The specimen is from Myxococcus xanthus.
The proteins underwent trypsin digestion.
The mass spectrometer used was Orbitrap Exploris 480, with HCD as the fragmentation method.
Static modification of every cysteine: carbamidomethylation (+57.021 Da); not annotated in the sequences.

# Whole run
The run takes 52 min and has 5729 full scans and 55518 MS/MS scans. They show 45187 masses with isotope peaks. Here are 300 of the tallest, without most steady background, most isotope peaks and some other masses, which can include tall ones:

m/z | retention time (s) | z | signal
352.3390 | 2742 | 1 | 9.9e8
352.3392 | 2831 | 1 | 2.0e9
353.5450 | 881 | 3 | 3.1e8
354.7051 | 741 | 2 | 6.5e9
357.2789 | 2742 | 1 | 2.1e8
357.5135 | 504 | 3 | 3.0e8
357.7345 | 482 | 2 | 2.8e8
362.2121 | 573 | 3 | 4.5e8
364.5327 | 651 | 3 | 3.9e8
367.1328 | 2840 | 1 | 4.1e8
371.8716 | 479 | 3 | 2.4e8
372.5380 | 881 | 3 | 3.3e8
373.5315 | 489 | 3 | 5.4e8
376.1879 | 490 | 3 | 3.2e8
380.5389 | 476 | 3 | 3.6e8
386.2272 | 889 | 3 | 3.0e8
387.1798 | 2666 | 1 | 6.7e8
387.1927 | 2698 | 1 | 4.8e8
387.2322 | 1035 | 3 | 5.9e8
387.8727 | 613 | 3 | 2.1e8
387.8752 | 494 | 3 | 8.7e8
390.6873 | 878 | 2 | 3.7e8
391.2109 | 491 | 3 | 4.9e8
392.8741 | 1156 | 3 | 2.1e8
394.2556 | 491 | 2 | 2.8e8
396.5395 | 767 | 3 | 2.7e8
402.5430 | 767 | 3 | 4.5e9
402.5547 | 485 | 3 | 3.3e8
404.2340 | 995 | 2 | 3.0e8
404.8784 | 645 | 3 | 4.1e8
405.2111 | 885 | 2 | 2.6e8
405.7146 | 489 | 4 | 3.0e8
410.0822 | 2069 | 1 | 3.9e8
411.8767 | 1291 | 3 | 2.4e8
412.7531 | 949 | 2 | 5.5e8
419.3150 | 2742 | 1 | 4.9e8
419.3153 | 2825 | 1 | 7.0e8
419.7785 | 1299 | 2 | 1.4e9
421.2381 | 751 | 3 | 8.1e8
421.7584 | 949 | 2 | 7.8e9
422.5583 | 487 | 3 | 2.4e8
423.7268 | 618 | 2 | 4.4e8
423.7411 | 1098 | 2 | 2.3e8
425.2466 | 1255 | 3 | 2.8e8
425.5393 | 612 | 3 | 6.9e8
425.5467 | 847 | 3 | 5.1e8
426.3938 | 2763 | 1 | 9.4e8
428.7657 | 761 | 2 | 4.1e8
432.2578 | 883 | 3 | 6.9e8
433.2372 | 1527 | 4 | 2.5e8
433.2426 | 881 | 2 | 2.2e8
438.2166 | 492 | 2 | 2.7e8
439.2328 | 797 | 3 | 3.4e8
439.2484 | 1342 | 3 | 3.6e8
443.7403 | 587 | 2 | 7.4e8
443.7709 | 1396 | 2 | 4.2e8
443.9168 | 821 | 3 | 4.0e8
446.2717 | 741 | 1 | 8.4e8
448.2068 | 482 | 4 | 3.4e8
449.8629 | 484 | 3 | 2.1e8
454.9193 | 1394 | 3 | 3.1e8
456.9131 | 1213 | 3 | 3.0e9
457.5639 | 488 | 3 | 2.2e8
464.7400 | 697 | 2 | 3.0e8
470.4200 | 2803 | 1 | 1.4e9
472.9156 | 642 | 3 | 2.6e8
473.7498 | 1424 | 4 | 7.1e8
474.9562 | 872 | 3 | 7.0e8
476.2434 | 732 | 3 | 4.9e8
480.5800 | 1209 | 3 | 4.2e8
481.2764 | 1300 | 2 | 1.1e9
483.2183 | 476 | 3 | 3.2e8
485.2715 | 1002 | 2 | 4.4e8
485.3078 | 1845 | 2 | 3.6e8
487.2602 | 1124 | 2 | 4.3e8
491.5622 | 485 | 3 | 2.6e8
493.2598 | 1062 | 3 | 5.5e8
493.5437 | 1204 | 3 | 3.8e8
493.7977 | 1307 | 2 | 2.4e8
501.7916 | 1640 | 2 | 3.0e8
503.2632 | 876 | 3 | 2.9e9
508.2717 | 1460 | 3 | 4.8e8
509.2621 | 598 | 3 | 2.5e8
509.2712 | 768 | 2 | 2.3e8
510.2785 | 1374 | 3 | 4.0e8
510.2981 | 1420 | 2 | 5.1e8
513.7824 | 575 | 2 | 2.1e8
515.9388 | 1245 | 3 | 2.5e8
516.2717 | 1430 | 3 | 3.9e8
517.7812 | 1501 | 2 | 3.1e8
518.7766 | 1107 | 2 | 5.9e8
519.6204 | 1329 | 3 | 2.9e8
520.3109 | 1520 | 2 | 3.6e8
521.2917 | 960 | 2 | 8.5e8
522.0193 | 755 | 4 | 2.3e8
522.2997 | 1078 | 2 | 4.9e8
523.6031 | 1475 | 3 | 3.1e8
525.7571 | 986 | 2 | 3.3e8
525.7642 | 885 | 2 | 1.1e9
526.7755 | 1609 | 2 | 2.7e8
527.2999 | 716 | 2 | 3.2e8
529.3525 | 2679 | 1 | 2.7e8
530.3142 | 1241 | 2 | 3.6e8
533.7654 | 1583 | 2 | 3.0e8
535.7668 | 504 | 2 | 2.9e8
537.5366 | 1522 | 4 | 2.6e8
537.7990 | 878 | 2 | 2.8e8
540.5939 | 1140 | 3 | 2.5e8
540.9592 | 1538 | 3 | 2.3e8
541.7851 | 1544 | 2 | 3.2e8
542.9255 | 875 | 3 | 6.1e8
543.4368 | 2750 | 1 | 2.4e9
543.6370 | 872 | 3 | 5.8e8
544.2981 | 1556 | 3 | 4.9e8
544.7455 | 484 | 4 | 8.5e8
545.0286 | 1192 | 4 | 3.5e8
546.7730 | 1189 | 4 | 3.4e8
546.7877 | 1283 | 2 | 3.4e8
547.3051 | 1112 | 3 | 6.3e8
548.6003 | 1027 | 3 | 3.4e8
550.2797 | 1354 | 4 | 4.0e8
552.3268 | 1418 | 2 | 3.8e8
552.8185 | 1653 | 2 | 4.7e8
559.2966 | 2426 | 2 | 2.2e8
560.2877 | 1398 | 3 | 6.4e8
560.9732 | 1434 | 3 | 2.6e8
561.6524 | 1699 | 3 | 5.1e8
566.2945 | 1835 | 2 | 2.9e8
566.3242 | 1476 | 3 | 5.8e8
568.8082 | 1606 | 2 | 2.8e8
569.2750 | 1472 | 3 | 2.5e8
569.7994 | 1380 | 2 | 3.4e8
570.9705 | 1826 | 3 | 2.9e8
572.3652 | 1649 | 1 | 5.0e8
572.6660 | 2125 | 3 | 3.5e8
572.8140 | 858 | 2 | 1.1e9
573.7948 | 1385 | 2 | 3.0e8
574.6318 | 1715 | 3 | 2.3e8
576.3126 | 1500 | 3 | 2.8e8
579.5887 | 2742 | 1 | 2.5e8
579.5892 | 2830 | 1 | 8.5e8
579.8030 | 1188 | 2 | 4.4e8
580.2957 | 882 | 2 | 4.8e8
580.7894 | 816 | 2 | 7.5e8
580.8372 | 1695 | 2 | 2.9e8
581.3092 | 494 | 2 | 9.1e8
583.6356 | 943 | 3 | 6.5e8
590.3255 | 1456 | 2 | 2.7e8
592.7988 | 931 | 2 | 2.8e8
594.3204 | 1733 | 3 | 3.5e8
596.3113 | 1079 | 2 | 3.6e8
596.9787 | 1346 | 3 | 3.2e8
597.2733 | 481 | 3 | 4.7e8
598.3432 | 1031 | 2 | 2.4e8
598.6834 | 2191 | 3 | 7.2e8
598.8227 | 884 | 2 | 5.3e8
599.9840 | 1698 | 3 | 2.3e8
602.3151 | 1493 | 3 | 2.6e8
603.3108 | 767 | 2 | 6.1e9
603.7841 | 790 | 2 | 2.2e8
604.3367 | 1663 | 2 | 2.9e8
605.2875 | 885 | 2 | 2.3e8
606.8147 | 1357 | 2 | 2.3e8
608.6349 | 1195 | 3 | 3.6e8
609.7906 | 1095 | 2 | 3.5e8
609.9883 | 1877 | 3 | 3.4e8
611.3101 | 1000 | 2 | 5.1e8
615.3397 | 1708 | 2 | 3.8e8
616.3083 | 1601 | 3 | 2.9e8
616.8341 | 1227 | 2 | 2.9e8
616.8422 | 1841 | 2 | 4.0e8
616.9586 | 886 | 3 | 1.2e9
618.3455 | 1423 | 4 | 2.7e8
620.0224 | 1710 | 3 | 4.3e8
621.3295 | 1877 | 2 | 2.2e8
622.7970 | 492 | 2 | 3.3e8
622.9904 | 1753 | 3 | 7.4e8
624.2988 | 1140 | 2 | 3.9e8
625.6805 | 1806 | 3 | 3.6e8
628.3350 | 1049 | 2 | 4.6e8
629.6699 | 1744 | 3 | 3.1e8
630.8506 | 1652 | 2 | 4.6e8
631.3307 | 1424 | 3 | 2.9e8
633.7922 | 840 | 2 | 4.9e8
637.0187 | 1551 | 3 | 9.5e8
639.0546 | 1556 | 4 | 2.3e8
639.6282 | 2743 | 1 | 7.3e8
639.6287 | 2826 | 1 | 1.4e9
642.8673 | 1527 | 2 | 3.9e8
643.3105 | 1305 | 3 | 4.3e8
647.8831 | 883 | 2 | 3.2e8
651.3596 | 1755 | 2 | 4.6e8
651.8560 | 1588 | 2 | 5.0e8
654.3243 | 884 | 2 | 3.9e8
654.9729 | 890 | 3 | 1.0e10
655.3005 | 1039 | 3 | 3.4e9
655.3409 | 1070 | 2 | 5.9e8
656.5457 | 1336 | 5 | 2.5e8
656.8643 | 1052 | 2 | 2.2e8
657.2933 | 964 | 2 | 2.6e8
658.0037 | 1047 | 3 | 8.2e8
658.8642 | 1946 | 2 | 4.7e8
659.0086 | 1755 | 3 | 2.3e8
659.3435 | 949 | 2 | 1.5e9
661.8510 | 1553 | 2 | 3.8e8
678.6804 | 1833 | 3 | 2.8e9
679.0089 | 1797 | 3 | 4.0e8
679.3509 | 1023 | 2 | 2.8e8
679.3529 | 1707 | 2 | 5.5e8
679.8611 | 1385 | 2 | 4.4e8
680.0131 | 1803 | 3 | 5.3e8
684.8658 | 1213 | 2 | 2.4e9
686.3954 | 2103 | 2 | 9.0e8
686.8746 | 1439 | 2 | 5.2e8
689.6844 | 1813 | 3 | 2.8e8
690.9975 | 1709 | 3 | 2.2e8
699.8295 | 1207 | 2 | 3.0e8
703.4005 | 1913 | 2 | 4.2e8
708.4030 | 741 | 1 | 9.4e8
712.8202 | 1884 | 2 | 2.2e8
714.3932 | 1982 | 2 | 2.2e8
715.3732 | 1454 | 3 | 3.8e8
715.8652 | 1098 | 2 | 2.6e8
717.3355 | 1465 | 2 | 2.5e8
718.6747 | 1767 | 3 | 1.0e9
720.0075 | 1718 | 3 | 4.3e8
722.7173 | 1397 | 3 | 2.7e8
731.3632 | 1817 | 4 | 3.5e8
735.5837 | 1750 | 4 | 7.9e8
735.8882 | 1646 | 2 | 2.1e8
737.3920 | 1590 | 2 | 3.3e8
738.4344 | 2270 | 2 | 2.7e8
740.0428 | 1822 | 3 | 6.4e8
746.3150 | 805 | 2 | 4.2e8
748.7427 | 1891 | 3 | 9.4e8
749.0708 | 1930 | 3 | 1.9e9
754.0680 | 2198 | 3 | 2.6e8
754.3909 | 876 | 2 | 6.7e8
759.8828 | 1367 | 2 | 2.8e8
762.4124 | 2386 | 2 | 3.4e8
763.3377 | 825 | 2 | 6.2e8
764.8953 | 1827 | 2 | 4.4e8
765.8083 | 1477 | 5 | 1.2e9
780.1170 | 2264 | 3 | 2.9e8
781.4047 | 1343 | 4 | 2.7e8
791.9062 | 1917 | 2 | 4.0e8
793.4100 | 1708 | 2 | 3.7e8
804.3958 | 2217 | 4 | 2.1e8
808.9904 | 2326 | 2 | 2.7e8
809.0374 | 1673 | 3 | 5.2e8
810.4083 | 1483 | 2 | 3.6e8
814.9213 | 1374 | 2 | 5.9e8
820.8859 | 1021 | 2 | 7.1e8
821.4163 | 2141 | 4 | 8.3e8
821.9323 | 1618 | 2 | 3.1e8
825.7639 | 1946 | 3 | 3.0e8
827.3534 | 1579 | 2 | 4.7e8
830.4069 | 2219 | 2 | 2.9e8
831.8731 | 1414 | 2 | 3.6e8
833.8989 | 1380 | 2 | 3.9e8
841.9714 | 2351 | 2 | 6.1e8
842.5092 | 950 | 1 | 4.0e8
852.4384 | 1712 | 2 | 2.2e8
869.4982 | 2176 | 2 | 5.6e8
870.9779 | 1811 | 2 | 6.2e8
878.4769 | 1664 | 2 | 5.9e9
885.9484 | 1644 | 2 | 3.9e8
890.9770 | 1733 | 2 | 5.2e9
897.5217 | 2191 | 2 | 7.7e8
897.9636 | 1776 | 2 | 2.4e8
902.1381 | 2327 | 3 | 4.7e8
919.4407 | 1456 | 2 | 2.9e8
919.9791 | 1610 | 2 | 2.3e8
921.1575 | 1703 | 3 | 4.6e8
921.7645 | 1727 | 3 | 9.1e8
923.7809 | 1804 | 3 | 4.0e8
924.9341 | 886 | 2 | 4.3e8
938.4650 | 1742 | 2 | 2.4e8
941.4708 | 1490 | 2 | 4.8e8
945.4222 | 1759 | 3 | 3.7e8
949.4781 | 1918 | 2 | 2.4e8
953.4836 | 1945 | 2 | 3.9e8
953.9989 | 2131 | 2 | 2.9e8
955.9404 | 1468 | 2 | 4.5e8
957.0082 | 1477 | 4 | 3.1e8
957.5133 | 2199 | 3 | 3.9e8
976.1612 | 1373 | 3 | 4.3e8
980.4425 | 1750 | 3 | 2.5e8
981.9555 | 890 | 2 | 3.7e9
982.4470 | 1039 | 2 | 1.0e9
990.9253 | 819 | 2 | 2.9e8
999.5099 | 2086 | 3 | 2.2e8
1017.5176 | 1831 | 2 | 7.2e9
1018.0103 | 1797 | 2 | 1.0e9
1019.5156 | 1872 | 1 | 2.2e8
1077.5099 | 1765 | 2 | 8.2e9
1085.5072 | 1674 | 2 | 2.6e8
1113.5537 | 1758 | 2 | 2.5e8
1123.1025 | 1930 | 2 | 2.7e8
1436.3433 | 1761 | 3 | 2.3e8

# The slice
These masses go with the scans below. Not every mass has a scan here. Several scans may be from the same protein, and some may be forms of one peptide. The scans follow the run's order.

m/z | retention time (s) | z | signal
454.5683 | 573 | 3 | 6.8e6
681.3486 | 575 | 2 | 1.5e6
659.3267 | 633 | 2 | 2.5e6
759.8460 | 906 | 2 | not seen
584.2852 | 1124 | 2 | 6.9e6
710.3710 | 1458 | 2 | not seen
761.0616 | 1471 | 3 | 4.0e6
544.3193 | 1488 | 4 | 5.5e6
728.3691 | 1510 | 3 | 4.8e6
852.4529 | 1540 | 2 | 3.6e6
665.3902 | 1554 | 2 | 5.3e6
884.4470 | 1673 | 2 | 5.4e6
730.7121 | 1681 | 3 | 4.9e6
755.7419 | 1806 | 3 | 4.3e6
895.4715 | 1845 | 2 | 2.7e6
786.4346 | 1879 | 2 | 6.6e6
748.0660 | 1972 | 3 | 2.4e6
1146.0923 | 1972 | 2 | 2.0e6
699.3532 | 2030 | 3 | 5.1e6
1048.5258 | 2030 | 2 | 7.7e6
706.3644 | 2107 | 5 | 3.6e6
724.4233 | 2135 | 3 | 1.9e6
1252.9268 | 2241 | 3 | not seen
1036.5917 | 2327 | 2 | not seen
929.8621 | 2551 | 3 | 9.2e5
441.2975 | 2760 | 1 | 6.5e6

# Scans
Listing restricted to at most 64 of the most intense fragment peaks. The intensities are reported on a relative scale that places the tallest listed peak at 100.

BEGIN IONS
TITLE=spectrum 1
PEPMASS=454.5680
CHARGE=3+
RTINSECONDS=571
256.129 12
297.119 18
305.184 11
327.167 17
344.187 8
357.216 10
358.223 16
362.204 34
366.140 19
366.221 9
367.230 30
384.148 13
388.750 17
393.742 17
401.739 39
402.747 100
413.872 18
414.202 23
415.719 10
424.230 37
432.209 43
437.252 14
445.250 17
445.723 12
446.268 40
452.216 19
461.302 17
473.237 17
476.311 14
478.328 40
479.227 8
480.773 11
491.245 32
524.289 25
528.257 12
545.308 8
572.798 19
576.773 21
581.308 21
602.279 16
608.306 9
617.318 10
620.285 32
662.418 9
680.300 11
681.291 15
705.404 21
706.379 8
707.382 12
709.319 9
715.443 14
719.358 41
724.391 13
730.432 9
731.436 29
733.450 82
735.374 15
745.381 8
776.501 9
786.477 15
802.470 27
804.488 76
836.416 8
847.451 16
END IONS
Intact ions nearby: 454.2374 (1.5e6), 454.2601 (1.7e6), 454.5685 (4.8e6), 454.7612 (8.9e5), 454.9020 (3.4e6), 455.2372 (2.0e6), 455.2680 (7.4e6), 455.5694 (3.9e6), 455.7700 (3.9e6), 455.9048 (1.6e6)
Ions assigned: y3 (305.18) | y4 (362.20) | y5 (491.25) | y6 (620.29) | y7 (719.36) | y8 (847.45) | y8 2+ (424.23) | y9 2+ (480.77) | y10 2+ (524.29) | y11 2+ (581.31) | y5-H2O (473.24) | y6-H2O (602.28) | y8-NH3 2+ (415.72) | y11-NH3 2+ (572.80) | b3-H2O (297.12) | b4-H2O (384.15) | b7-H2O (724.39) | KVE internal (357.22)
Proposed sequence: EANSLKVEEGTGK (near certain)

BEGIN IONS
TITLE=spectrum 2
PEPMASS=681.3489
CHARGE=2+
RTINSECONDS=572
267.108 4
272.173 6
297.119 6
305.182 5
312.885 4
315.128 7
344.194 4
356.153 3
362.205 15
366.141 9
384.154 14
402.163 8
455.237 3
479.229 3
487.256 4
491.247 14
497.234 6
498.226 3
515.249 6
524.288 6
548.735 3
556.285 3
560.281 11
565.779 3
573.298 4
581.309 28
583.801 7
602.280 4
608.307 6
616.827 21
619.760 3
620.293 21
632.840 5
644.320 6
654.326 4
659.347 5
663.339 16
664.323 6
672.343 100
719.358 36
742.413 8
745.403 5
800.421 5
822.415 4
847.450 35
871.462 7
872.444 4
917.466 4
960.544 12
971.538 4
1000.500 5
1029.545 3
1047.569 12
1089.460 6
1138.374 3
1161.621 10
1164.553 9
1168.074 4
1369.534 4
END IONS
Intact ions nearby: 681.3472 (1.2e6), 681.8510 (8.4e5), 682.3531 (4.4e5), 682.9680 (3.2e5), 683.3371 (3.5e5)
The same neutral mass as scan 1, at another charge and at about the same time. Shared peaks include scan 1's y3, y4, y5, y6, y7, y8, y10 2+ and y11 2+.
Ions assigned: y3 (305.18) | y4 (362.21) | y5 (491.25) | y6 (620.29) | y7 (719.36) | y8 (847.45) | y9 (960.54) | y10 (1047.57) | y10 2+ (524.29) | y11 (1161.62) | y11 2+ (581.31) | y12 2+ (616.83) | b3 (315.13) | b4 (402.16) | b5 (515.25) | b7 (742.41) | b8 (871.46) | b9 (1000.50) | b12 2+ (608.31) | y4-H2O (344.19) | y6-H2O (602.28) | y10-H2O (1029.55) | b3-H2O (297.12) | b4-H2O (384.15) | b5-H2O (497.23) | b5-NH3 (498.23) | p-H2O 2+ (672.34)
Proposed sequence: EANSLKVEEGTGK (near certain)

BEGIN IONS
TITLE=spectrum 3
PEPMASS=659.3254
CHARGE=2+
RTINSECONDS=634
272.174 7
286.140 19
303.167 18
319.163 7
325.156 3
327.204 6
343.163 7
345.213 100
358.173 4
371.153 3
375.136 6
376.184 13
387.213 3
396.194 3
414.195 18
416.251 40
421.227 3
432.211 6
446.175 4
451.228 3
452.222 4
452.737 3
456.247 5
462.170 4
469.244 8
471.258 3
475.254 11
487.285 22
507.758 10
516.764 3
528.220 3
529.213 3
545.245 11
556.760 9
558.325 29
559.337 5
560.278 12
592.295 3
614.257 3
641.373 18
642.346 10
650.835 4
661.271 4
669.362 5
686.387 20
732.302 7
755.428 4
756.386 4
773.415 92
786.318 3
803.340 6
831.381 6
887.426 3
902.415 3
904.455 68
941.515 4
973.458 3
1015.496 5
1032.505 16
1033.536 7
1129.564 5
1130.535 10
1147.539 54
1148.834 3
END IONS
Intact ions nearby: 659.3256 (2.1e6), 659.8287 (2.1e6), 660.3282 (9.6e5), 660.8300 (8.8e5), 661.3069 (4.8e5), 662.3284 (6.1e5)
Ions assigned: y3 (345.21) | y4 (416.25) | y5 (487.29) | y6 (558.33) | y7 (686.39) | y8 (773.42) | y8 2+ (387.21) | y9 (904.46) | y9 2+ (452.74) | y10 (1032.51) | y10 2+ (516.76) | y11 (1147.54) | b3 (286.14) | b4 (414.20) | b5 (545.25) | b8 (831.38) | b9 (902.42) | b10 (973.46) | y3-H2O (327.20) | y7-NH3 (669.36) | y8-NH3 (756.39) | y9-NH3 (887.43) | y10-NH3 (1015.50) | y10-H2O 2+ (507.76) | y11-NH3 (1130.54) | b4-H2O (396.19) | b5-NH3 (528.22) | b6-H2O (614.26) | VDQ internal (343.16) | SQAA internal (358.17) | DQM internal (375.14) | DQMS internal (462.17)
Proposed sequence: AVDQMSQAAAPTK (near certain)

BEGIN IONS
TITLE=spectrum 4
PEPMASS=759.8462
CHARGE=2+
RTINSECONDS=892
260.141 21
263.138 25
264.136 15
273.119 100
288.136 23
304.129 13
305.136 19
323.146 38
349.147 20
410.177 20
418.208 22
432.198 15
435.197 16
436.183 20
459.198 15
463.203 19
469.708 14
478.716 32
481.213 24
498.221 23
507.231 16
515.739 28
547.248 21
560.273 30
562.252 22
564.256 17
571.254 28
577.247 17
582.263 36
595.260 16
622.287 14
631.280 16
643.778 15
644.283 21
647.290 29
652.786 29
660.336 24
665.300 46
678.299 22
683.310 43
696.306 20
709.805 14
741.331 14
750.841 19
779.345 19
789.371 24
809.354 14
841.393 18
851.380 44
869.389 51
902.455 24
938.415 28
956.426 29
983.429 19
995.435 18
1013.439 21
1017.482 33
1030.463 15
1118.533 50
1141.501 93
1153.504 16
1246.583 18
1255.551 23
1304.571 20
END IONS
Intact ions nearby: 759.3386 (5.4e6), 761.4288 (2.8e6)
Ions assigned: y4 (418.21) | y5 (547.25) | y6 (660.34) | y7 (789.37) | y8 (902.46) | y9 (1017.48) | y10 (1118.53) | y11 (1246.58) | b4 (273.12) | b12-NH3 (1141.50) | p-H2O 2+ (750.84)
Proposed sequence: SGGAQTDLELEGEGR (very likely)

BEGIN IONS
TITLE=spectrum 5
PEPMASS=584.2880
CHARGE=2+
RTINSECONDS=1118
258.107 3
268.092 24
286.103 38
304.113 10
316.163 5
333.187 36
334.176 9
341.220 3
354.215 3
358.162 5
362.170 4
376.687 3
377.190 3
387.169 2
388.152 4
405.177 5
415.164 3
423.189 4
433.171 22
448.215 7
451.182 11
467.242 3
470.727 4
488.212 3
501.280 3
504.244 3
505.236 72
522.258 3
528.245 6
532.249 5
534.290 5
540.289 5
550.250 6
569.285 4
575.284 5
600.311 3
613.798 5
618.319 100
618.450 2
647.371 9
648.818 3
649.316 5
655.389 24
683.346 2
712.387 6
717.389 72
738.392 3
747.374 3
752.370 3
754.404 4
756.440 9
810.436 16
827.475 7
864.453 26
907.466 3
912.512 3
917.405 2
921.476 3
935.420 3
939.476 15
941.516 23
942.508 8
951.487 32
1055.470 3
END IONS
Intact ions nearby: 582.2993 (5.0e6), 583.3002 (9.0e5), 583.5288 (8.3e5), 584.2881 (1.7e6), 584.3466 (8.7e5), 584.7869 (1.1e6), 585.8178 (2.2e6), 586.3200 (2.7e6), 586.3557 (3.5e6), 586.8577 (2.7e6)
Ions assigned: y3 (333.19) | y4 (448.22) | y5 (505.24) | y6 (618.32) | y7 (717.39) | y8 (864.45) | y9 (951.49) | b3 (304.11) | b4 (451.18) | b5 (550.25) | y3-NH3 (316.16) | y5-NH3 (488.21) | y6-H2O (600.31) | y9-H2O 2+ (467.24) | b3-H2O (286.10) | b4-H2O (433.17) | a4 (423.19) | a5 (522.26) | p-H2O 2+ (575.28) | SFV internal (334.18)
Proposed sequence: DTSFVLGDGTR (near certain)

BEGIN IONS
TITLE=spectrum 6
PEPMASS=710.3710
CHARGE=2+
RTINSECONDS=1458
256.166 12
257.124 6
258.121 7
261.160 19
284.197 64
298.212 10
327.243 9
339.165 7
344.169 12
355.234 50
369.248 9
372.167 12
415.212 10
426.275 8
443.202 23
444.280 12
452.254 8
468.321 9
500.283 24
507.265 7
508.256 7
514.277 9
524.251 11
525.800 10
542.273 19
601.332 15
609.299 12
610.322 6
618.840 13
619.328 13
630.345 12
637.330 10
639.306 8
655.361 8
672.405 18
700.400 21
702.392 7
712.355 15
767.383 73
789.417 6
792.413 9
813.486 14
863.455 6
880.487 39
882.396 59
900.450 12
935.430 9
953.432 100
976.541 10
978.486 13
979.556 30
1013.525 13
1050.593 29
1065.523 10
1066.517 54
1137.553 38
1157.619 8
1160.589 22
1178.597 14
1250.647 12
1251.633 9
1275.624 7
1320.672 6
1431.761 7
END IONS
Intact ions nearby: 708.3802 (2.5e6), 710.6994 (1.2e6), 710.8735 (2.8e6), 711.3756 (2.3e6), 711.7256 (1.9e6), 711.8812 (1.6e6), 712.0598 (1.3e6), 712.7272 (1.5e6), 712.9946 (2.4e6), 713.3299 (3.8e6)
Ions assigned: no ion series assigned
Proposed sequence: unidentified

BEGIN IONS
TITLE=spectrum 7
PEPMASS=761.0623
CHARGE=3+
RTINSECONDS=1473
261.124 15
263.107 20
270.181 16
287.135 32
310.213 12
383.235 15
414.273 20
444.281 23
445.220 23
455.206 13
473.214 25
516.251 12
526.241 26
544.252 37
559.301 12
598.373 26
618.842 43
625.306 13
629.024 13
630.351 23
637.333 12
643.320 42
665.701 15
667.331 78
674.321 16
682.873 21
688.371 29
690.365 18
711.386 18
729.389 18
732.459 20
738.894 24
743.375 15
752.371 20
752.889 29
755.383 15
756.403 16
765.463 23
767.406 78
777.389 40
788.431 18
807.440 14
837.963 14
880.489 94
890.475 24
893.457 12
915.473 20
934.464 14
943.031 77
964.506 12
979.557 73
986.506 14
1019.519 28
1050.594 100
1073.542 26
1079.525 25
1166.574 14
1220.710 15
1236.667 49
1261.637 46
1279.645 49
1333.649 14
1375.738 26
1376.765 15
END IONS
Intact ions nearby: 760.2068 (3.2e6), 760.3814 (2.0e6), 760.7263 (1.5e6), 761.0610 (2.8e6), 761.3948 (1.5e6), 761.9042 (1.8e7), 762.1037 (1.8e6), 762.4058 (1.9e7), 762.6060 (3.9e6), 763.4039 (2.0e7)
Ions assigned: y4 (414.27) | y7 (765.46) | y7 2+ (383.24) | y12 (1220.71) | y20 2+ (1019.52) | b6 (674.32)
Proposed sequence: NKGCTLDDGVAAEAIHLTPAVK at M+1 (likely)

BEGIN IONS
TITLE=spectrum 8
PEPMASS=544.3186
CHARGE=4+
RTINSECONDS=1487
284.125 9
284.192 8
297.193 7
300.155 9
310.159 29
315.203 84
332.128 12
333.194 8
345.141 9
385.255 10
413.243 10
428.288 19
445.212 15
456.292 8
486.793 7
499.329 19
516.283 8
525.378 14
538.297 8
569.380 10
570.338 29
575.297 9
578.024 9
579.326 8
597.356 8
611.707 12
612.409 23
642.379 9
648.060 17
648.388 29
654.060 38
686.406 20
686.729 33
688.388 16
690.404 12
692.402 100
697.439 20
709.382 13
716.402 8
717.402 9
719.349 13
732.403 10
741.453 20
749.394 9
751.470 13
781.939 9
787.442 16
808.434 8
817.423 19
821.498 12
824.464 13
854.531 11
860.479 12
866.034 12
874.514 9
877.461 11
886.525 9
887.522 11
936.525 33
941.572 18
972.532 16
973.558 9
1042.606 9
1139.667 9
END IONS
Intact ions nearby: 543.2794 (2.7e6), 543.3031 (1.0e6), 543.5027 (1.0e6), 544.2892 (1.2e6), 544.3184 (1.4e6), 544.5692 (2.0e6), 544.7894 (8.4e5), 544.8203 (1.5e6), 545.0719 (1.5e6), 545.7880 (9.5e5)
Ions assigned: y3 (315.20) | y4 (428.29) | y5 (499.33) | y6 (612.41) | y7 (741.45) | y8 (854.53) | y9 (941.57) | y10 (1042.61) | y11 (1139.67) | y11 2+ (570.34) | y16 2+ (866.03) | y18 3+ (654.06) | y19 3+ (692.40) | b13 2+ (717.40) | b14 2+ (781.94) | y3-H2O (297.19) | DQT internal (345.14)
Proposed sequence: VDQTPRPLKPTSLELALPAK (near certain)
Probably co-isolated: KLGLIPEYGSGGQWK (3+), giving y2 (333.19) | b5 (525.38) | y5 (575.30) | y7 (719.35) | b7 (751.47)

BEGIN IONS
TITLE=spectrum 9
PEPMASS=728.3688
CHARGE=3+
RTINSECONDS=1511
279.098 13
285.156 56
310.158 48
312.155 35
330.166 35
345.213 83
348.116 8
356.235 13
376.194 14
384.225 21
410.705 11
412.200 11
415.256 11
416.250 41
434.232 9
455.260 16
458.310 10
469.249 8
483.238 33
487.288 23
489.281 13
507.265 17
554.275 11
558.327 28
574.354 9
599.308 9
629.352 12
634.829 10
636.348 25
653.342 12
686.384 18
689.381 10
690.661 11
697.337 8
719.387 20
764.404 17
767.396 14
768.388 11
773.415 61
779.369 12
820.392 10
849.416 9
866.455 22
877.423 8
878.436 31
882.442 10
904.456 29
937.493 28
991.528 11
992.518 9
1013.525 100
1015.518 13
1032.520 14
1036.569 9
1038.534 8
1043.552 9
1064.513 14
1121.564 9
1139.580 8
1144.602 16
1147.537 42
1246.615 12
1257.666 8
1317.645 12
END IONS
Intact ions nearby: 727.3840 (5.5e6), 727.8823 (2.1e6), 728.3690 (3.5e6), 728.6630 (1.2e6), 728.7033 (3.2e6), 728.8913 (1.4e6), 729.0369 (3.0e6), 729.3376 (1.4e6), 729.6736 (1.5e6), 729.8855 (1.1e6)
Against scan 3, the neutral mass is about 865.45 Da heavier. Shared peaks include scan 3's y4, y5, y6, y7, y8, y9, y10 and y11.
Ions assigned: y3 (345.21) | y4 (416.25) | y5 (487.29) | y6 (558.33) | y7 (686.38) | y8 (773.42) | y9 (904.46) | y10 (1032.52) | y11 (1147.54) | y12 (1246.62) | y13 (1317.65) | b3 (285.16) | b4 (384.23) | b5 (455.26) | b7 (866.46) | b8 (937.49) | b8 2+ (469.25) | b9 (1036.57) | b12-NH3 2+ (697.34) | GK[Biotin] internal (412.20) | AGK[Biotin] internal (483.24) | AGK[Biotin]A internal (554.28)
Proposed sequence: AVNVAGK[Biotin]AVDQMSQAAAPTK (very likely)

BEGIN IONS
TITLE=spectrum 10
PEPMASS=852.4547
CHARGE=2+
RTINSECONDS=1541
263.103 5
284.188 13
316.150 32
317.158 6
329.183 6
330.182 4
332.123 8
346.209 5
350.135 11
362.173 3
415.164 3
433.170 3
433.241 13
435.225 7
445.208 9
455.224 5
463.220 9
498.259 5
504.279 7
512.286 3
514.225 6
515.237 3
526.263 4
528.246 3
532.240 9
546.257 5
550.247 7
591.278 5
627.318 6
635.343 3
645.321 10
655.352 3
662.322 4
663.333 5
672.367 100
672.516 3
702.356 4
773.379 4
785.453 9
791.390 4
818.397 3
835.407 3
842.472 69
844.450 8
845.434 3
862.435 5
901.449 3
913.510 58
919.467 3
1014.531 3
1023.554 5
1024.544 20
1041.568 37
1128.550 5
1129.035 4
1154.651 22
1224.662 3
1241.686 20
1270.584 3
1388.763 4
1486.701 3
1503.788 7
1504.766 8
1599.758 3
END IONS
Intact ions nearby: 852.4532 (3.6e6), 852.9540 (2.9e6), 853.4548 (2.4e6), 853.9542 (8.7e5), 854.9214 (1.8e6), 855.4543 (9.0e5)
Ions assigned: y3 (346.21) | y4 (433.24) | y5 (504.28) | y7 (672.37) | y8 (785.45) | y9 (842.47) | y10 (913.51) | y11 (1041.57) | y12 (1154.65) | y13 (1241.69) | y14 (1388.76) | y15 (1503.79) | b3 (316.15) | b4 (463.22) | b5 (550.25) | b6 (663.33) | b7 (791.39) | b8 (862.44) | y3-NH3 (329.18) | y11-H2O (1023.55) | y11-NH3 (1024.54) | y11-H2O 2+ (512.29) | y13-NH3 (1224.66) | b4-H2O (445.21) | b5-H2O (532.24) | b6-H2O (645.32) | b7-H2O (773.38) | b9-H2O (901.45) | b10-H2O (1014.53) | a4 (435.23) | a6 (635.34) | DF internal (263.10) | DFS-H2O internal (332.12) | DFS internal (350.14) | VDF internal (362.17) | PAASQ internal (455.22) | PAASQA internal (526.26)
Proposed sequence: TVDFSLQAGLPAASQAK (near certain)

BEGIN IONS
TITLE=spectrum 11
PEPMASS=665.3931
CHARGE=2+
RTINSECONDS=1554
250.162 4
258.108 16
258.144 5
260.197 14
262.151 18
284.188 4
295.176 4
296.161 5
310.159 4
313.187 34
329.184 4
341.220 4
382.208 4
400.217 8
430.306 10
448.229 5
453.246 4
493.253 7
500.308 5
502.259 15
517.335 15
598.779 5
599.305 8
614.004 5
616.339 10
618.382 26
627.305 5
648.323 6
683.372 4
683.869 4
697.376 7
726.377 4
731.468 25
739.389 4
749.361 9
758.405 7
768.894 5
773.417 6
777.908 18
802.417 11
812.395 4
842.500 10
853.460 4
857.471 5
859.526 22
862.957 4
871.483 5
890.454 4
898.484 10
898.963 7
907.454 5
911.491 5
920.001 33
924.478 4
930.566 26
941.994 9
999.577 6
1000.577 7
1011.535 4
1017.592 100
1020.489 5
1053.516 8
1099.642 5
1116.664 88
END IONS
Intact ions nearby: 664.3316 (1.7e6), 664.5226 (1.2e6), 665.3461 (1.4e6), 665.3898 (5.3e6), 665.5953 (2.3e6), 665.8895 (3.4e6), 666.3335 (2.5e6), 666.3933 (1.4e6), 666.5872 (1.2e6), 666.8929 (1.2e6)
Ions assigned: y2 (260.20) | y4 (430.31) | y5 (517.34) | y6 (618.38) | y7 (731.47) | y8 (859.53) | y9 (930.57) | y10 (1017.59) | y11 (1116.66) | b3 (313.19) | b4 (400.22) | y5-NH3 (500.31) | y8-NH3 (842.50) | y10-H2O (999.58) | y10-NH3 (1000.58) | y11-NH3 (1099.64) | b3-H2O (295.18) | b3-NH3 (296.16) | b4-H2O (382.21) | b5-H2O (453.25) | VSA internal (258.14)
Proposed sequence: NVVSAQLTSGLLK (near certain)

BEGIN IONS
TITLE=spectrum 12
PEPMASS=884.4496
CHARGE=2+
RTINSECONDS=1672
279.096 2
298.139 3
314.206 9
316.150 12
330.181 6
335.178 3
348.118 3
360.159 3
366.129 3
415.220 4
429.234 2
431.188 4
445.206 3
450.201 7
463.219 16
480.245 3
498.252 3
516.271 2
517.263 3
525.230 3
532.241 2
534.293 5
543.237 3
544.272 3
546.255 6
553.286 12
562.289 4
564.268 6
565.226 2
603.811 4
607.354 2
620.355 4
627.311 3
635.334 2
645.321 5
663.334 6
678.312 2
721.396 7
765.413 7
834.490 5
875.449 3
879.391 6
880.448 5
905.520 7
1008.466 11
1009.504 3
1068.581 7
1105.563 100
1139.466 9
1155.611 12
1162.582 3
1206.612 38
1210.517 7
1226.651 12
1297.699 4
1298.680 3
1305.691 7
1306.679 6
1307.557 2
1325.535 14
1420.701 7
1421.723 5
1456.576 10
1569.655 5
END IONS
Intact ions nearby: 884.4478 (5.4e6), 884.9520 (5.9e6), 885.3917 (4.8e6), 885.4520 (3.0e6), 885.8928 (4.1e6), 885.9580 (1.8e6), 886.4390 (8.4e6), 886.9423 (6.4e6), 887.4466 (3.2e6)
Ions assigned: y5 (607.35) | y7 (765.41) | y8 (880.45) | y11 (1105.56) | y11 2+ (553.29) | y12 (1206.61) | y12 2+ (603.81) | y13 (1305.69) | y14 (1420.70) | b4 (463.22) | b5 (562.29) | b6 (663.33) | b3-H2O (330.18) | b4-H2O (445.21) | b5-H2O (544.27) | b6-H2O (645.32) | a5 (534.29) | p-H2O 2+ (875.45) | SLD-H2O internal (298.14) | SLD internal (316.15) | SLDV internal (415.22) | LDVT internal (429.23)
Proposed sequence: FSLDVTPGADSAGYIVR (very likely)
Probably co-isolated: EVDQAASYALTGAVFAR (2+), giving b5 (543.24) | y6 (620.36) | y7 (721.40) | y9 (905.52) | y10 (1068.58) | y11 (1155.61) | y12 (1226.65)

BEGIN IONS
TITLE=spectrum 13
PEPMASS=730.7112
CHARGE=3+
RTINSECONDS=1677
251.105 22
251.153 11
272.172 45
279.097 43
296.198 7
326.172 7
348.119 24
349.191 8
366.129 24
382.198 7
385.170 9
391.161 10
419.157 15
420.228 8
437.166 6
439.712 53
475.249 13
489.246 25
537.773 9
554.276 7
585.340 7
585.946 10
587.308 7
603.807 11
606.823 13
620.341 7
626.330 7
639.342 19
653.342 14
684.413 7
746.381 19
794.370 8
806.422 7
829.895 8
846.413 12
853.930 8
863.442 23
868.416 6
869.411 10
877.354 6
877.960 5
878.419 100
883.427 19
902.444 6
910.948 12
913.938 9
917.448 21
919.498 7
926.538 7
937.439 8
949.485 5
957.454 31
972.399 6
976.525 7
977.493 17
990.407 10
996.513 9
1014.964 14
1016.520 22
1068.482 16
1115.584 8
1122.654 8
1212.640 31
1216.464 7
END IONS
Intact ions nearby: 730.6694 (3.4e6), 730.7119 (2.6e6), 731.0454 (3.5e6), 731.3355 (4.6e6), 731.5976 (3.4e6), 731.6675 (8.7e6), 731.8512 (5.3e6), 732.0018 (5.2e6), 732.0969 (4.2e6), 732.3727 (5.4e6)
Ions assigned: y2 (272.17) | y5 (585.34) | y6 (684.41) | y8 (926.54) | y10 (1122.65) | b10 (937.44) | b11 (1068.48)
Proposed sequence: GQDDKAPPAGMPVELVVVDPR (very likely)

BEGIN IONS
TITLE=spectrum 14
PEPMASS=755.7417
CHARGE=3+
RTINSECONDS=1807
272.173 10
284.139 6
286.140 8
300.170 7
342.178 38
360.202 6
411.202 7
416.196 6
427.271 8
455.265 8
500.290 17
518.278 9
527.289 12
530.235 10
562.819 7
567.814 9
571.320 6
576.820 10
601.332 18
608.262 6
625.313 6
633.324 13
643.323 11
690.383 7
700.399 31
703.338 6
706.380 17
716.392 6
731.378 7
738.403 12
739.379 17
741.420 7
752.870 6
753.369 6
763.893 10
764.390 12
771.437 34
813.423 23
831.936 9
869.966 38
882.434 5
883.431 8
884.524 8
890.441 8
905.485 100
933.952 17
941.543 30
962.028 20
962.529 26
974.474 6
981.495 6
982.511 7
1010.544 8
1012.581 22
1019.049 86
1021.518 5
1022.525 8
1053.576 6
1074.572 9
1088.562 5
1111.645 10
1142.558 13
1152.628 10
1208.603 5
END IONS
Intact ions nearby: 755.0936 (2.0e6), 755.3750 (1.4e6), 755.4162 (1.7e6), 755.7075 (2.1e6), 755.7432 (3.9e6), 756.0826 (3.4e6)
Ions assigned: y3 (360.20) | y6 (731.38) | y8 (974.47) | y10 (1142.56) | y12 2+ (706.38) | y13 2+ (763.89) | y14 2+ (813.42) | y15 2+ (869.97) | y16 2+ (905.49) | y17 2+ (962.03) | y18 2+ (1019.05) | b3 (342.18) | b4 (455.27) | y18-NH3 2+ (1010.54) | y19-NH3 2+ (1074.57) | a4 (427.27) | y13 2+ isotope (764.39) | y17 2+ isotope (962.53)
Proposed sequence: VQNIALVDRLPAGWEIENAR at M+1 (near certain)

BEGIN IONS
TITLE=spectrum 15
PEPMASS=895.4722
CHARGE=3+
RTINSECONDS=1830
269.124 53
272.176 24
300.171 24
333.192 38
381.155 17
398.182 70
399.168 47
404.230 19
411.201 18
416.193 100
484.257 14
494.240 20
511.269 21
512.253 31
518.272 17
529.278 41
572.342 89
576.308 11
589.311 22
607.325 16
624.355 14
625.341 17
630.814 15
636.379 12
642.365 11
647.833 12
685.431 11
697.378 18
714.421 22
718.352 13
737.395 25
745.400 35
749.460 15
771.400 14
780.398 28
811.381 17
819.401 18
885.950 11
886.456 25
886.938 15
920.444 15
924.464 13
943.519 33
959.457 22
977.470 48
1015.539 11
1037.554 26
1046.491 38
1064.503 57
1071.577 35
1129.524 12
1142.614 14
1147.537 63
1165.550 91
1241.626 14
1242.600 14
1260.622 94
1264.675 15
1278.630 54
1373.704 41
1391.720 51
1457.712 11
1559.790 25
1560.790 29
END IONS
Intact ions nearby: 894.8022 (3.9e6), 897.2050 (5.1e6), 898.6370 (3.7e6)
Ions assigned: no ion series assigned
Proposed sequence: no peptide assigned

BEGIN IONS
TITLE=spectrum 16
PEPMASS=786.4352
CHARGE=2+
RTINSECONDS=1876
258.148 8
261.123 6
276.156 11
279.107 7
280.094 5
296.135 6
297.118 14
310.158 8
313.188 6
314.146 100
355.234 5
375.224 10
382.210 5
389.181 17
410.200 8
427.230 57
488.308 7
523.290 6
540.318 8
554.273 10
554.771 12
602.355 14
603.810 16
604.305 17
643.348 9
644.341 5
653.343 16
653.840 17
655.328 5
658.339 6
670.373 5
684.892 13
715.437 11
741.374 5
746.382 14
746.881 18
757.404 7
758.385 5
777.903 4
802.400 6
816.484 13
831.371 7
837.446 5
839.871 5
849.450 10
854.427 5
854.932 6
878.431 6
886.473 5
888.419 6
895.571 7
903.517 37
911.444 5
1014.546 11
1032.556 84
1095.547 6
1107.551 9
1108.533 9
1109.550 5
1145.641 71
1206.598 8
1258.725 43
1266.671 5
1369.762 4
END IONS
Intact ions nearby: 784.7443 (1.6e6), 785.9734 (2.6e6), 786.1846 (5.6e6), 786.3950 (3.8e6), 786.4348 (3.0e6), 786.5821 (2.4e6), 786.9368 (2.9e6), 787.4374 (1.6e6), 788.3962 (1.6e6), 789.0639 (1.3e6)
Ions assigned: y2 (276.16) | y3 (375.22) | y4 (488.31) | y5 (602.36) | y6 (715.44) | y7 (816.48) | y8 (903.52) | y9 (1032.56) | y10 (1145.64) | y11 (1258.73) | b3 (314.15) | b4 (427.23) | b5 (540.32) | y2-H2O (258.15) | y9-H2O (1014.55) | y12-NH3 (1369.76) | y12-H2O 2+ (684.89) | b3-H2O (296.14) | b3-NH3 (297.12) | b4-NH3 (410.20) | b5-NH3 (523.29) | AQL internal (313.19) | QLI internal (355.23)
Proposed sequence: NAQLIESTLNLVEK (near certain)

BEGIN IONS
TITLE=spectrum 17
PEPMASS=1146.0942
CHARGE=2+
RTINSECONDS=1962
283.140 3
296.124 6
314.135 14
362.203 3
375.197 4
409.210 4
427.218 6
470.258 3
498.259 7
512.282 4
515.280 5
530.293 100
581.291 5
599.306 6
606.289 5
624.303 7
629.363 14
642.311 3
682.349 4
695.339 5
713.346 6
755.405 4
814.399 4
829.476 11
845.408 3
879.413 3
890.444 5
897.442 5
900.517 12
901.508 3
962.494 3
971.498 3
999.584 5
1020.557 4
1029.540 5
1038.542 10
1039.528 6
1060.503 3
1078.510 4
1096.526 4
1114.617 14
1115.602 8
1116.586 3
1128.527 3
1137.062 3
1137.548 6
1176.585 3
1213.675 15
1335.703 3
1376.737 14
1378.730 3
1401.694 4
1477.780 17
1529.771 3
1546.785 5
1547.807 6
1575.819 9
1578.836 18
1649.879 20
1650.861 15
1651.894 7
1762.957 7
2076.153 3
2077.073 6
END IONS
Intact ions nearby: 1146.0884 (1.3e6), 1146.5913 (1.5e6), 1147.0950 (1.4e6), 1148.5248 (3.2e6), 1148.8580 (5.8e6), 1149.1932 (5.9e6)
Ions assigned: y3 (362.20) | y5 (530.29) | y6 (629.36) | y8 (829.48) | y9 (900.52) | y10 (999.58) | y11 (1114.62) | y12 (1213.68) | y13 (1376.74) | y14 (1477.78) | y15 (1578.84) | y16 (1649.88) | y17 (1762.96) | y20 2+ (1038.54) | b6 (642.31) | b7 (713.35) | b8 (814.40) | b10 (1078.51) | y5-H2O (512.28) | y20-H2O 2+ (1029.54) | b3-NH3 (296.12) | b6-H2O (624.30) | b7-H2O (695.34) | b9-H2O (897.44) | b10-H2O (1060.50) | PAN internal (283.14) | PDT internal (314.14) | PDTL internal (427.22) | PDTLA internal (498.26) | PDTLAT internal (599.31)
Proposed sequence: SQPDTLATTYVDVASLVPANTK (near certain)

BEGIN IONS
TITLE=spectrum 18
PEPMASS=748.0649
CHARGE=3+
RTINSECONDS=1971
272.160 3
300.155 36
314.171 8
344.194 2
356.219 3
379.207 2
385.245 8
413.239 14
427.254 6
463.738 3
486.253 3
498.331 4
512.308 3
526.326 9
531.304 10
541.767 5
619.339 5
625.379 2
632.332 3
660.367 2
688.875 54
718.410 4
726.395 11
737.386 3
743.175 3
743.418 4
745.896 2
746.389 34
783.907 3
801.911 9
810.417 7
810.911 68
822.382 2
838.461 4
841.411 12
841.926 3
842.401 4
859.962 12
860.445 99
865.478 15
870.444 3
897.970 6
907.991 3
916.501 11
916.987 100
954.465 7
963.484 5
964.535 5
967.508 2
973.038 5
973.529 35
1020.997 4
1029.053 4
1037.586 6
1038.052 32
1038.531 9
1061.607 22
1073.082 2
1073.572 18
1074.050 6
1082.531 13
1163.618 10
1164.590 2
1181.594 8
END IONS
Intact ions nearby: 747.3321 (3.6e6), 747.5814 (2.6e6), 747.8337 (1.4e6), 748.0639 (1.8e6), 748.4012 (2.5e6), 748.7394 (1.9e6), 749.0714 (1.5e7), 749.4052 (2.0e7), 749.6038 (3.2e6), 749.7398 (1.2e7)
Ions assigned: y6 (619.34) | y7 (718.41) | y8 (865.48) | y9 (964.54) | y10 (1061.61) | y10 2+ (531.30) | b8 (954.47) | b9 (1082.53) | b9 2+ (541.77) | b10 (1181.59) | b17-H2O 2+ (967.51)
Proposed sequence: FLAQHDEIQVPVFVTNLSGK (very likely)

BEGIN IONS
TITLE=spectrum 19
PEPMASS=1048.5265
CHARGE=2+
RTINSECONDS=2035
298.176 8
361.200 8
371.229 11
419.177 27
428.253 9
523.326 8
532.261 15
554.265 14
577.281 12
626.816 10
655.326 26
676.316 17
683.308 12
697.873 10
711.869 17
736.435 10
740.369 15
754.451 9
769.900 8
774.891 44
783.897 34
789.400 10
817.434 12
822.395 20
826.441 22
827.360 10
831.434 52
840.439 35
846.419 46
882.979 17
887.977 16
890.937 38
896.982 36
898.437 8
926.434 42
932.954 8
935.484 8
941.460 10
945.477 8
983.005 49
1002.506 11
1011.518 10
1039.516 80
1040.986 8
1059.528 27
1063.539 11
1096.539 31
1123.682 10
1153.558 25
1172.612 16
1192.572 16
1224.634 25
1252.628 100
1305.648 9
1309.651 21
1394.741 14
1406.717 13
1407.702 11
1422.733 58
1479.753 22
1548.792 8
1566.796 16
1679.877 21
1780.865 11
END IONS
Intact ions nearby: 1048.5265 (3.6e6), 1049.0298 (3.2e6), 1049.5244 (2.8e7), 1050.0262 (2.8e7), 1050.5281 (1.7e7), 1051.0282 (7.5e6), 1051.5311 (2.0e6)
Ions assigned: y2 (361.20) | y6 (822.40) | y7 (935.48) | y8 (1063.54) | y9 (1192.57) | y10 (1305.65) | y11 (1406.72) | y15 (1780.87) | y15 2+ (890.94) | y16 2+ (941.46) | y16-NH3 2+ (932.95) | b3-H2O (298.18) | p-H2O 2+ (1039.52)
Proposed sequence: ITTPGGYTIEQLGQFEWR (near certain)

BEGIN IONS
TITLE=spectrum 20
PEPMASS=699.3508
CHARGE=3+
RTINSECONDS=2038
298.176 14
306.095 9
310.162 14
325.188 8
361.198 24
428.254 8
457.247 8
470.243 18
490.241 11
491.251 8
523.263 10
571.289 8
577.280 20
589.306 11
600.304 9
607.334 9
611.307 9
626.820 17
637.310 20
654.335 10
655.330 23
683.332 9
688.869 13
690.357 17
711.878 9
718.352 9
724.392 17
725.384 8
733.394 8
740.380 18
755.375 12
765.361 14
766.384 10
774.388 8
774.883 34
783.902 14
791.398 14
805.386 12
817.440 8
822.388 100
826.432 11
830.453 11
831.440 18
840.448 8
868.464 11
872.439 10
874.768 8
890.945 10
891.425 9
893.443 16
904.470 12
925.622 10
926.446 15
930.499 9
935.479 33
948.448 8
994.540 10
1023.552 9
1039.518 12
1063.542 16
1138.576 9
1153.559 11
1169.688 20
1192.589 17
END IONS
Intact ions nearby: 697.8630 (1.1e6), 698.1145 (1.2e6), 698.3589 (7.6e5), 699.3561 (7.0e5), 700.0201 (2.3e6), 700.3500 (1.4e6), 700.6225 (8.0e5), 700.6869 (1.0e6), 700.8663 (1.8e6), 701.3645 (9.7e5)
The same neutral mass as scan 19, in a different charge state and at about the same time. The peaks in common include scan 19's y2, y6, y7, y8, y9 and y15 2+.
Ions assigned: y2 (361.20) | y3 (490.24) | y4 (637.31) | y5 (765.36) | y6 (822.39) | y7 (935.48) | y8 (1063.54) | y9 (1192.59) | y15 2+ (890.95) | b7 (690.36) | b8 (791.40) | b9 (904.47) | y8-H2O 2+ (523.26) | y13-NH3 2+ (805.39) | b3-H2O (298.18)
Proposed sequence: ITTPGGYTIEQLGQFEWR (near certain)

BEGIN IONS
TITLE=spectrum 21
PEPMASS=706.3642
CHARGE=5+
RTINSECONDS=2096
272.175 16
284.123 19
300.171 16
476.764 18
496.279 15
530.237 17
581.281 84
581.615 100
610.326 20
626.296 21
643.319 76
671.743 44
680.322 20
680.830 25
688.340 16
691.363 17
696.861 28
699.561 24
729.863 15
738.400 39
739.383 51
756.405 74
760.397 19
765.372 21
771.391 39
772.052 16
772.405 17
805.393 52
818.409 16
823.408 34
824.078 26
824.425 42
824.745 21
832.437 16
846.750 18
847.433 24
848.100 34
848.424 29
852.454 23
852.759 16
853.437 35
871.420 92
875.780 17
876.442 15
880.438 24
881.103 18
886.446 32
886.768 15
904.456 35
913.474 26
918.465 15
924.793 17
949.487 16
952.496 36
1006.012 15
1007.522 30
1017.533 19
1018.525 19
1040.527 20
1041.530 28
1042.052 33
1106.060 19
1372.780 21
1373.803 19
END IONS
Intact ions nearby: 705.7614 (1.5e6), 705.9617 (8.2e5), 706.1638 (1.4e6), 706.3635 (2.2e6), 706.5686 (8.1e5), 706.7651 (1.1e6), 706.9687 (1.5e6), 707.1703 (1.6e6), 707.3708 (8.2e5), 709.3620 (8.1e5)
Ions assigned: no ion series assigned
Proposed sequence: none found

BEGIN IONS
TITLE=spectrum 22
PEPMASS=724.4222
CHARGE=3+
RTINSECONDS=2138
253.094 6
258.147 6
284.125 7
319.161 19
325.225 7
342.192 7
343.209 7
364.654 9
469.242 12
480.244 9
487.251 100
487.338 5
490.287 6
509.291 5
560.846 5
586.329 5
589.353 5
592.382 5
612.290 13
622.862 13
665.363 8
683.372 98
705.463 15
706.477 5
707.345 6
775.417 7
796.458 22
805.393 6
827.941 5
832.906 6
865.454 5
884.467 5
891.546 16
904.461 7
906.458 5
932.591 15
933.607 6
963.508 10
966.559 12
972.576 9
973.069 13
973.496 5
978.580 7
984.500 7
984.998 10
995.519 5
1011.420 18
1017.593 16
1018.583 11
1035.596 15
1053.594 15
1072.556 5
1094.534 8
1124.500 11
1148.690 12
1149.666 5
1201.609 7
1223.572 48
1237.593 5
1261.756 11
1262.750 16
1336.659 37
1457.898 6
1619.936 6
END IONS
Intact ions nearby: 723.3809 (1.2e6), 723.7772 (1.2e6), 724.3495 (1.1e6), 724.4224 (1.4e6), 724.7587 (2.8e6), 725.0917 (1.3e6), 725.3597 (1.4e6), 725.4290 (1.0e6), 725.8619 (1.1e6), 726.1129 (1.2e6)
Ions assigned: y3 (319.16) | y5 (487.25) | y6 (586.33) | y7 (683.37) | y7 2+ (342.19) | y8 (796.46) | y10 (966.56) | y11 (1053.59) | y16 (1619.94) | y19 2+ (972.58) | b9 (932.59) | b12 (1262.75) | b17 2+ (891.55) | y11-H2O (1035.60) | b12-H2O 2+ (622.86) | SGL internal (258.15) | PAN[Deamidated] internal (284.13) | PVK internal (325.23) | PVPAN[Deamidated] internal (480.24) | PVKPVA internal (592.38) | y19 2+ isotope (973.07)
Proposed sequence: VQPVKPVALWSGLLPVPAN[Deamidated]GK (very likely)

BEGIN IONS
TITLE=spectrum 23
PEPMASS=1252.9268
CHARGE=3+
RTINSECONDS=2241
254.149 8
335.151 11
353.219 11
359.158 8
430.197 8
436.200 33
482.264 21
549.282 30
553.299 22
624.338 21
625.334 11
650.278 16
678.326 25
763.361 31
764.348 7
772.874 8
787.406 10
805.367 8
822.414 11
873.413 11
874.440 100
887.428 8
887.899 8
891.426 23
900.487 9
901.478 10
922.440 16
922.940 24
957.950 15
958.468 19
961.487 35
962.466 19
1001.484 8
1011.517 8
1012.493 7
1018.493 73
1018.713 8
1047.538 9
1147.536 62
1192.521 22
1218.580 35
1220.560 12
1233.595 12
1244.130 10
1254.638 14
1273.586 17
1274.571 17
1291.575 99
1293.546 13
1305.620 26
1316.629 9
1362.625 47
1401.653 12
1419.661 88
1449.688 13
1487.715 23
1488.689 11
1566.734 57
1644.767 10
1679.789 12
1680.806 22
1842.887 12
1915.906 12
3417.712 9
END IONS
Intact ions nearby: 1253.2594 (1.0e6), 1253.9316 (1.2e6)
Ions assigned: y2 (335.15) | y3 (436.20) | y4 (549.28) | y5 (678.33) | y7 (874.44) | y8 (961.49) | y9 (1018.49) | y10 (1147.54) | y11 (1218.58) | y12 (1305.62) | y13 (1362.63) | y14 (1419.66) | y15 (1566.73) | y16 (1679.79) | y17 (1842.89) | y24 2+ (1233.60) | b3 (359.16) | b4 (430.20) | b6 (650.28) | b7 (763.36) | b8 (891.43) | b11 (1192.52) | b12 (1291.58) | b14 (1487.72) | y9-NH3 (1001.48) | y14-H2O (1401.65) | y29-H2O 2+ (1488.69) | b8-H2O (873.41) | b12-H2O (1273.59) | b12-NH3 (1274.57) | PVG internal (254.15) | VPVG internal (353.22) | PVGVE internal (482.26) | PVGVEA internal (553.30) | y16 isotope (1680.81)
Proposed sequence: TEQAGYLQGDEVPVGVEAAYLFGGSAEGSPVELTCR (near certain)

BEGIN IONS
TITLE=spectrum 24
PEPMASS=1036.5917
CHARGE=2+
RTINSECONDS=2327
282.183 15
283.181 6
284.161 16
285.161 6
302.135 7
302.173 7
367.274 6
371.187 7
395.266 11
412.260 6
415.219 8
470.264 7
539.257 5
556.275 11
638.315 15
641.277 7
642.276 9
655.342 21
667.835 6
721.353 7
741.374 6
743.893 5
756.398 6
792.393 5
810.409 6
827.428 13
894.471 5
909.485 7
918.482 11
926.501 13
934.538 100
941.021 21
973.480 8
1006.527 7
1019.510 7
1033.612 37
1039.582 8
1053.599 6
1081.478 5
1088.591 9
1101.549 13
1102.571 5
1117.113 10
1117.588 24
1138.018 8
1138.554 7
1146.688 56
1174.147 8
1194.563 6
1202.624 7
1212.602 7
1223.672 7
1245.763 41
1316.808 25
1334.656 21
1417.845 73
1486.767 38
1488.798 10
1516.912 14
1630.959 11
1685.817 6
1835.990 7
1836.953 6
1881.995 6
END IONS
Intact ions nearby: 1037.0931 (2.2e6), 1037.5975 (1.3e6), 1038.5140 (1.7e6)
Ions assigned: y8 (934.54) | y9 (1033.61) | y10 (1146.69) | y11 (1245.76) | y12 (1316.81) | y13 (1417.85) | y14 (1516.91) | y15 (1630.96) | b4 (371.19) | b6 (556.28) | b7 (655.34) | b8 (756.40) | b9 (827.43) | b10 (926.50) | b11 (1039.58) | b6-NH3 (539.26) | b7-NH3 (638.32) | b9-NH3 (810.41) | b10-NH3 (909.49) | STL-H2O internal (284.16) | STL internal (302.17)
Proposed sequence: ALADANVTAVLVPTSTLFLR (very likely)

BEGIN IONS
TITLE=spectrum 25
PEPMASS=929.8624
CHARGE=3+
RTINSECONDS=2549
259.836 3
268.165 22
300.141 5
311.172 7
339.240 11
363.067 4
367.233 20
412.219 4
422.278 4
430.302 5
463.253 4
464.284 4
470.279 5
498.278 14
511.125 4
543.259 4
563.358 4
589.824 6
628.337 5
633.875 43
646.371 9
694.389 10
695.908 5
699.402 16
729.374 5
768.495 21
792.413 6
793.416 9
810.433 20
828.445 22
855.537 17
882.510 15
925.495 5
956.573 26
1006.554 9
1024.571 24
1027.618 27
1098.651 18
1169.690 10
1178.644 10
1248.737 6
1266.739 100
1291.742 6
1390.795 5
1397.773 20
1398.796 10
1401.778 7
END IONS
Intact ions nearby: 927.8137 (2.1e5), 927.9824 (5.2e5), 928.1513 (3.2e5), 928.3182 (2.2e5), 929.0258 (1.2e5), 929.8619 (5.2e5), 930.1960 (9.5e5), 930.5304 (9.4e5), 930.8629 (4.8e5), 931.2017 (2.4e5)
Ions assigned: y4 (430.30) | y7 (768.50) | y8 (855.54) | y9 (956.57) | y10 (1027.62) | y11 (1098.65) | y12 (1169.69) | y13 (1266.74) | y13 2+ (633.88) | y14 (1397.77) | y14 2+ (699.40) | y18 2+ (882.51) | b6 (628.34) | b8 (828.45) | b9 (925.50) | b10 (1024.57) | b12 (1178.64) | b13 (1291.74) | b14 (1390.80) | y9-NH3 2+ (470.28) | y13-H2O (1248.74) | b8-H2O (810.43) | b10-H2O (1006.55) | PGL internal (268.17) | MPA internal (300.14) | PAAA internal (311.17) | VPGL internal (367.23) | PAAAT internal (412.22) | PVPGL internal (464.28) | PGLVM internal (498.28) | PVPGLV internal (563.36)
Proposed sequence: VTLNAESLPVPGLVMPAAATSPLQLLGK (near certain)

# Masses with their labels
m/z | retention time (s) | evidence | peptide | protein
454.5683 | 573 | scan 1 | EANSLKVEEGTGK | DUF1521 domain-containing protein (Q1D9J5)
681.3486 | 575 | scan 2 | EANSLKVEEGTGK | DUF1521 domain-containing protein (Q1D9J5)
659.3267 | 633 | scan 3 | AVDQMSQAAAPTK | DUF1521 domain-containing protein (Q1D9J5)
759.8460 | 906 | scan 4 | SGGAQTDLELEGEGR | Alpha-2-macroglobulin (Q1D9N6)
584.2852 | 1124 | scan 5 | DTSFVLGDGTR | DUF1521 domain-containing protein (Q1D9J5)
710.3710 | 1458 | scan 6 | no label | -
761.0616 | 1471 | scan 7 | NKGCTLDDGVAAEAIHLTPAVK at M+1 (uncertain) | Alpha-2-macroglobulin (Q1D9N6), if the peptide is right
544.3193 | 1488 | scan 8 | VDQTPRPLKPTSLELALPAK | Alpha-2-macroglobulin (Q1D9N6)
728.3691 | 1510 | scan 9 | AVNVAGK[Biotin]AVDQMSQAAAPTK | DUF1521 domain-containing protein (Q1D9J5)
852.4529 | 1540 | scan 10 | TVDFSLQAGLPAASQAK | Alpha-2-macroglobulin (Q1D9N6)
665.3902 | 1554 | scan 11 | NVVSAQLTSGLLK | Alpha-2-macroglobulin (Q1D9N6)
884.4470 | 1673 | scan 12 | FSLDVTPGADSAGYIVR | Alpha-2-macroglobulin (Q1D9N6)
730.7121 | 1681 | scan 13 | GQDDKAPPAGMPVELVVVDPR | Alpha-2-macroglobulin (Q1D9N6)
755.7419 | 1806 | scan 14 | VQNIALVDRLPAGWEIENAR at M+1 | Alpha-2-macroglobulin (Q1D9N6)
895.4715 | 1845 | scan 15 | no label | -
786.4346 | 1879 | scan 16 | NAQLIESTLNLVEK | DUF1521 domain-containing protein (Q1D9J5)
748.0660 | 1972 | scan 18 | FLAQHDEIQVPVFVTNLSGK | Alpha-2-macroglobulin (Q1D9N6)
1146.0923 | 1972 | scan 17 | SQPDTLATTYVDVASLVPANTK | Alpha-2-macroglobulin (Q1D9N6)
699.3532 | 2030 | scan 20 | ITTPGGYTIEQLGQFEWR | DUF1521 domain-containing protein (Q1D9J5)
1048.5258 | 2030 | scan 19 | ITTPGGYTIEQLGQFEWR | DUF1521 domain-containing protein (Q1D9J5)
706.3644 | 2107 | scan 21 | no label | -
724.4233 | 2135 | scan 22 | VQPVKPVALWSGLLPVPAN[Deamidated]GK | Alpha-2-macroglobulin (Q1D9N6)
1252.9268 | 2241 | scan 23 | TEQAGYLQGDEVPVGVEAAYLFGGSAEGSPVELTCR | Alpha-2-macroglobulin (Q1D9N6)
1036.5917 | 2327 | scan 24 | ALADANVTAVLVPTSTLFLR | hutI
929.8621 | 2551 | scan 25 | VTLNAESLPVPGLVMPAAATSPLQLLGK | Alpha-2-macroglobulin (Q1D9N6)
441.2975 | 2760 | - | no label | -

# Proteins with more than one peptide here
- Scans 1, 2, 3, 5, 9, 16, 19 and 20: 6 peptides of DUF1521 domain-containing protein (MXAN_2458, Q1D9J5). These scans cover residues 31-44, 52-71, 95-125 and 155-165 of its 388 residues.
- Scans 4, 8, 10, 11, 12, 13, 14, 17, 18, 22, 23 and 25: 12 peptides of Alpha-2-macroglobulin (MXAN_2417, Q1D9N6). These scans cover residues 234-246, 250-266, 473-494, 653-673, 737-772, 949-965, 968-982, 992-1011, 1199-1219, 1267-1286, 1292-1319 and 1805-1824 of its 1913 residues. Scan 7 may belong here too.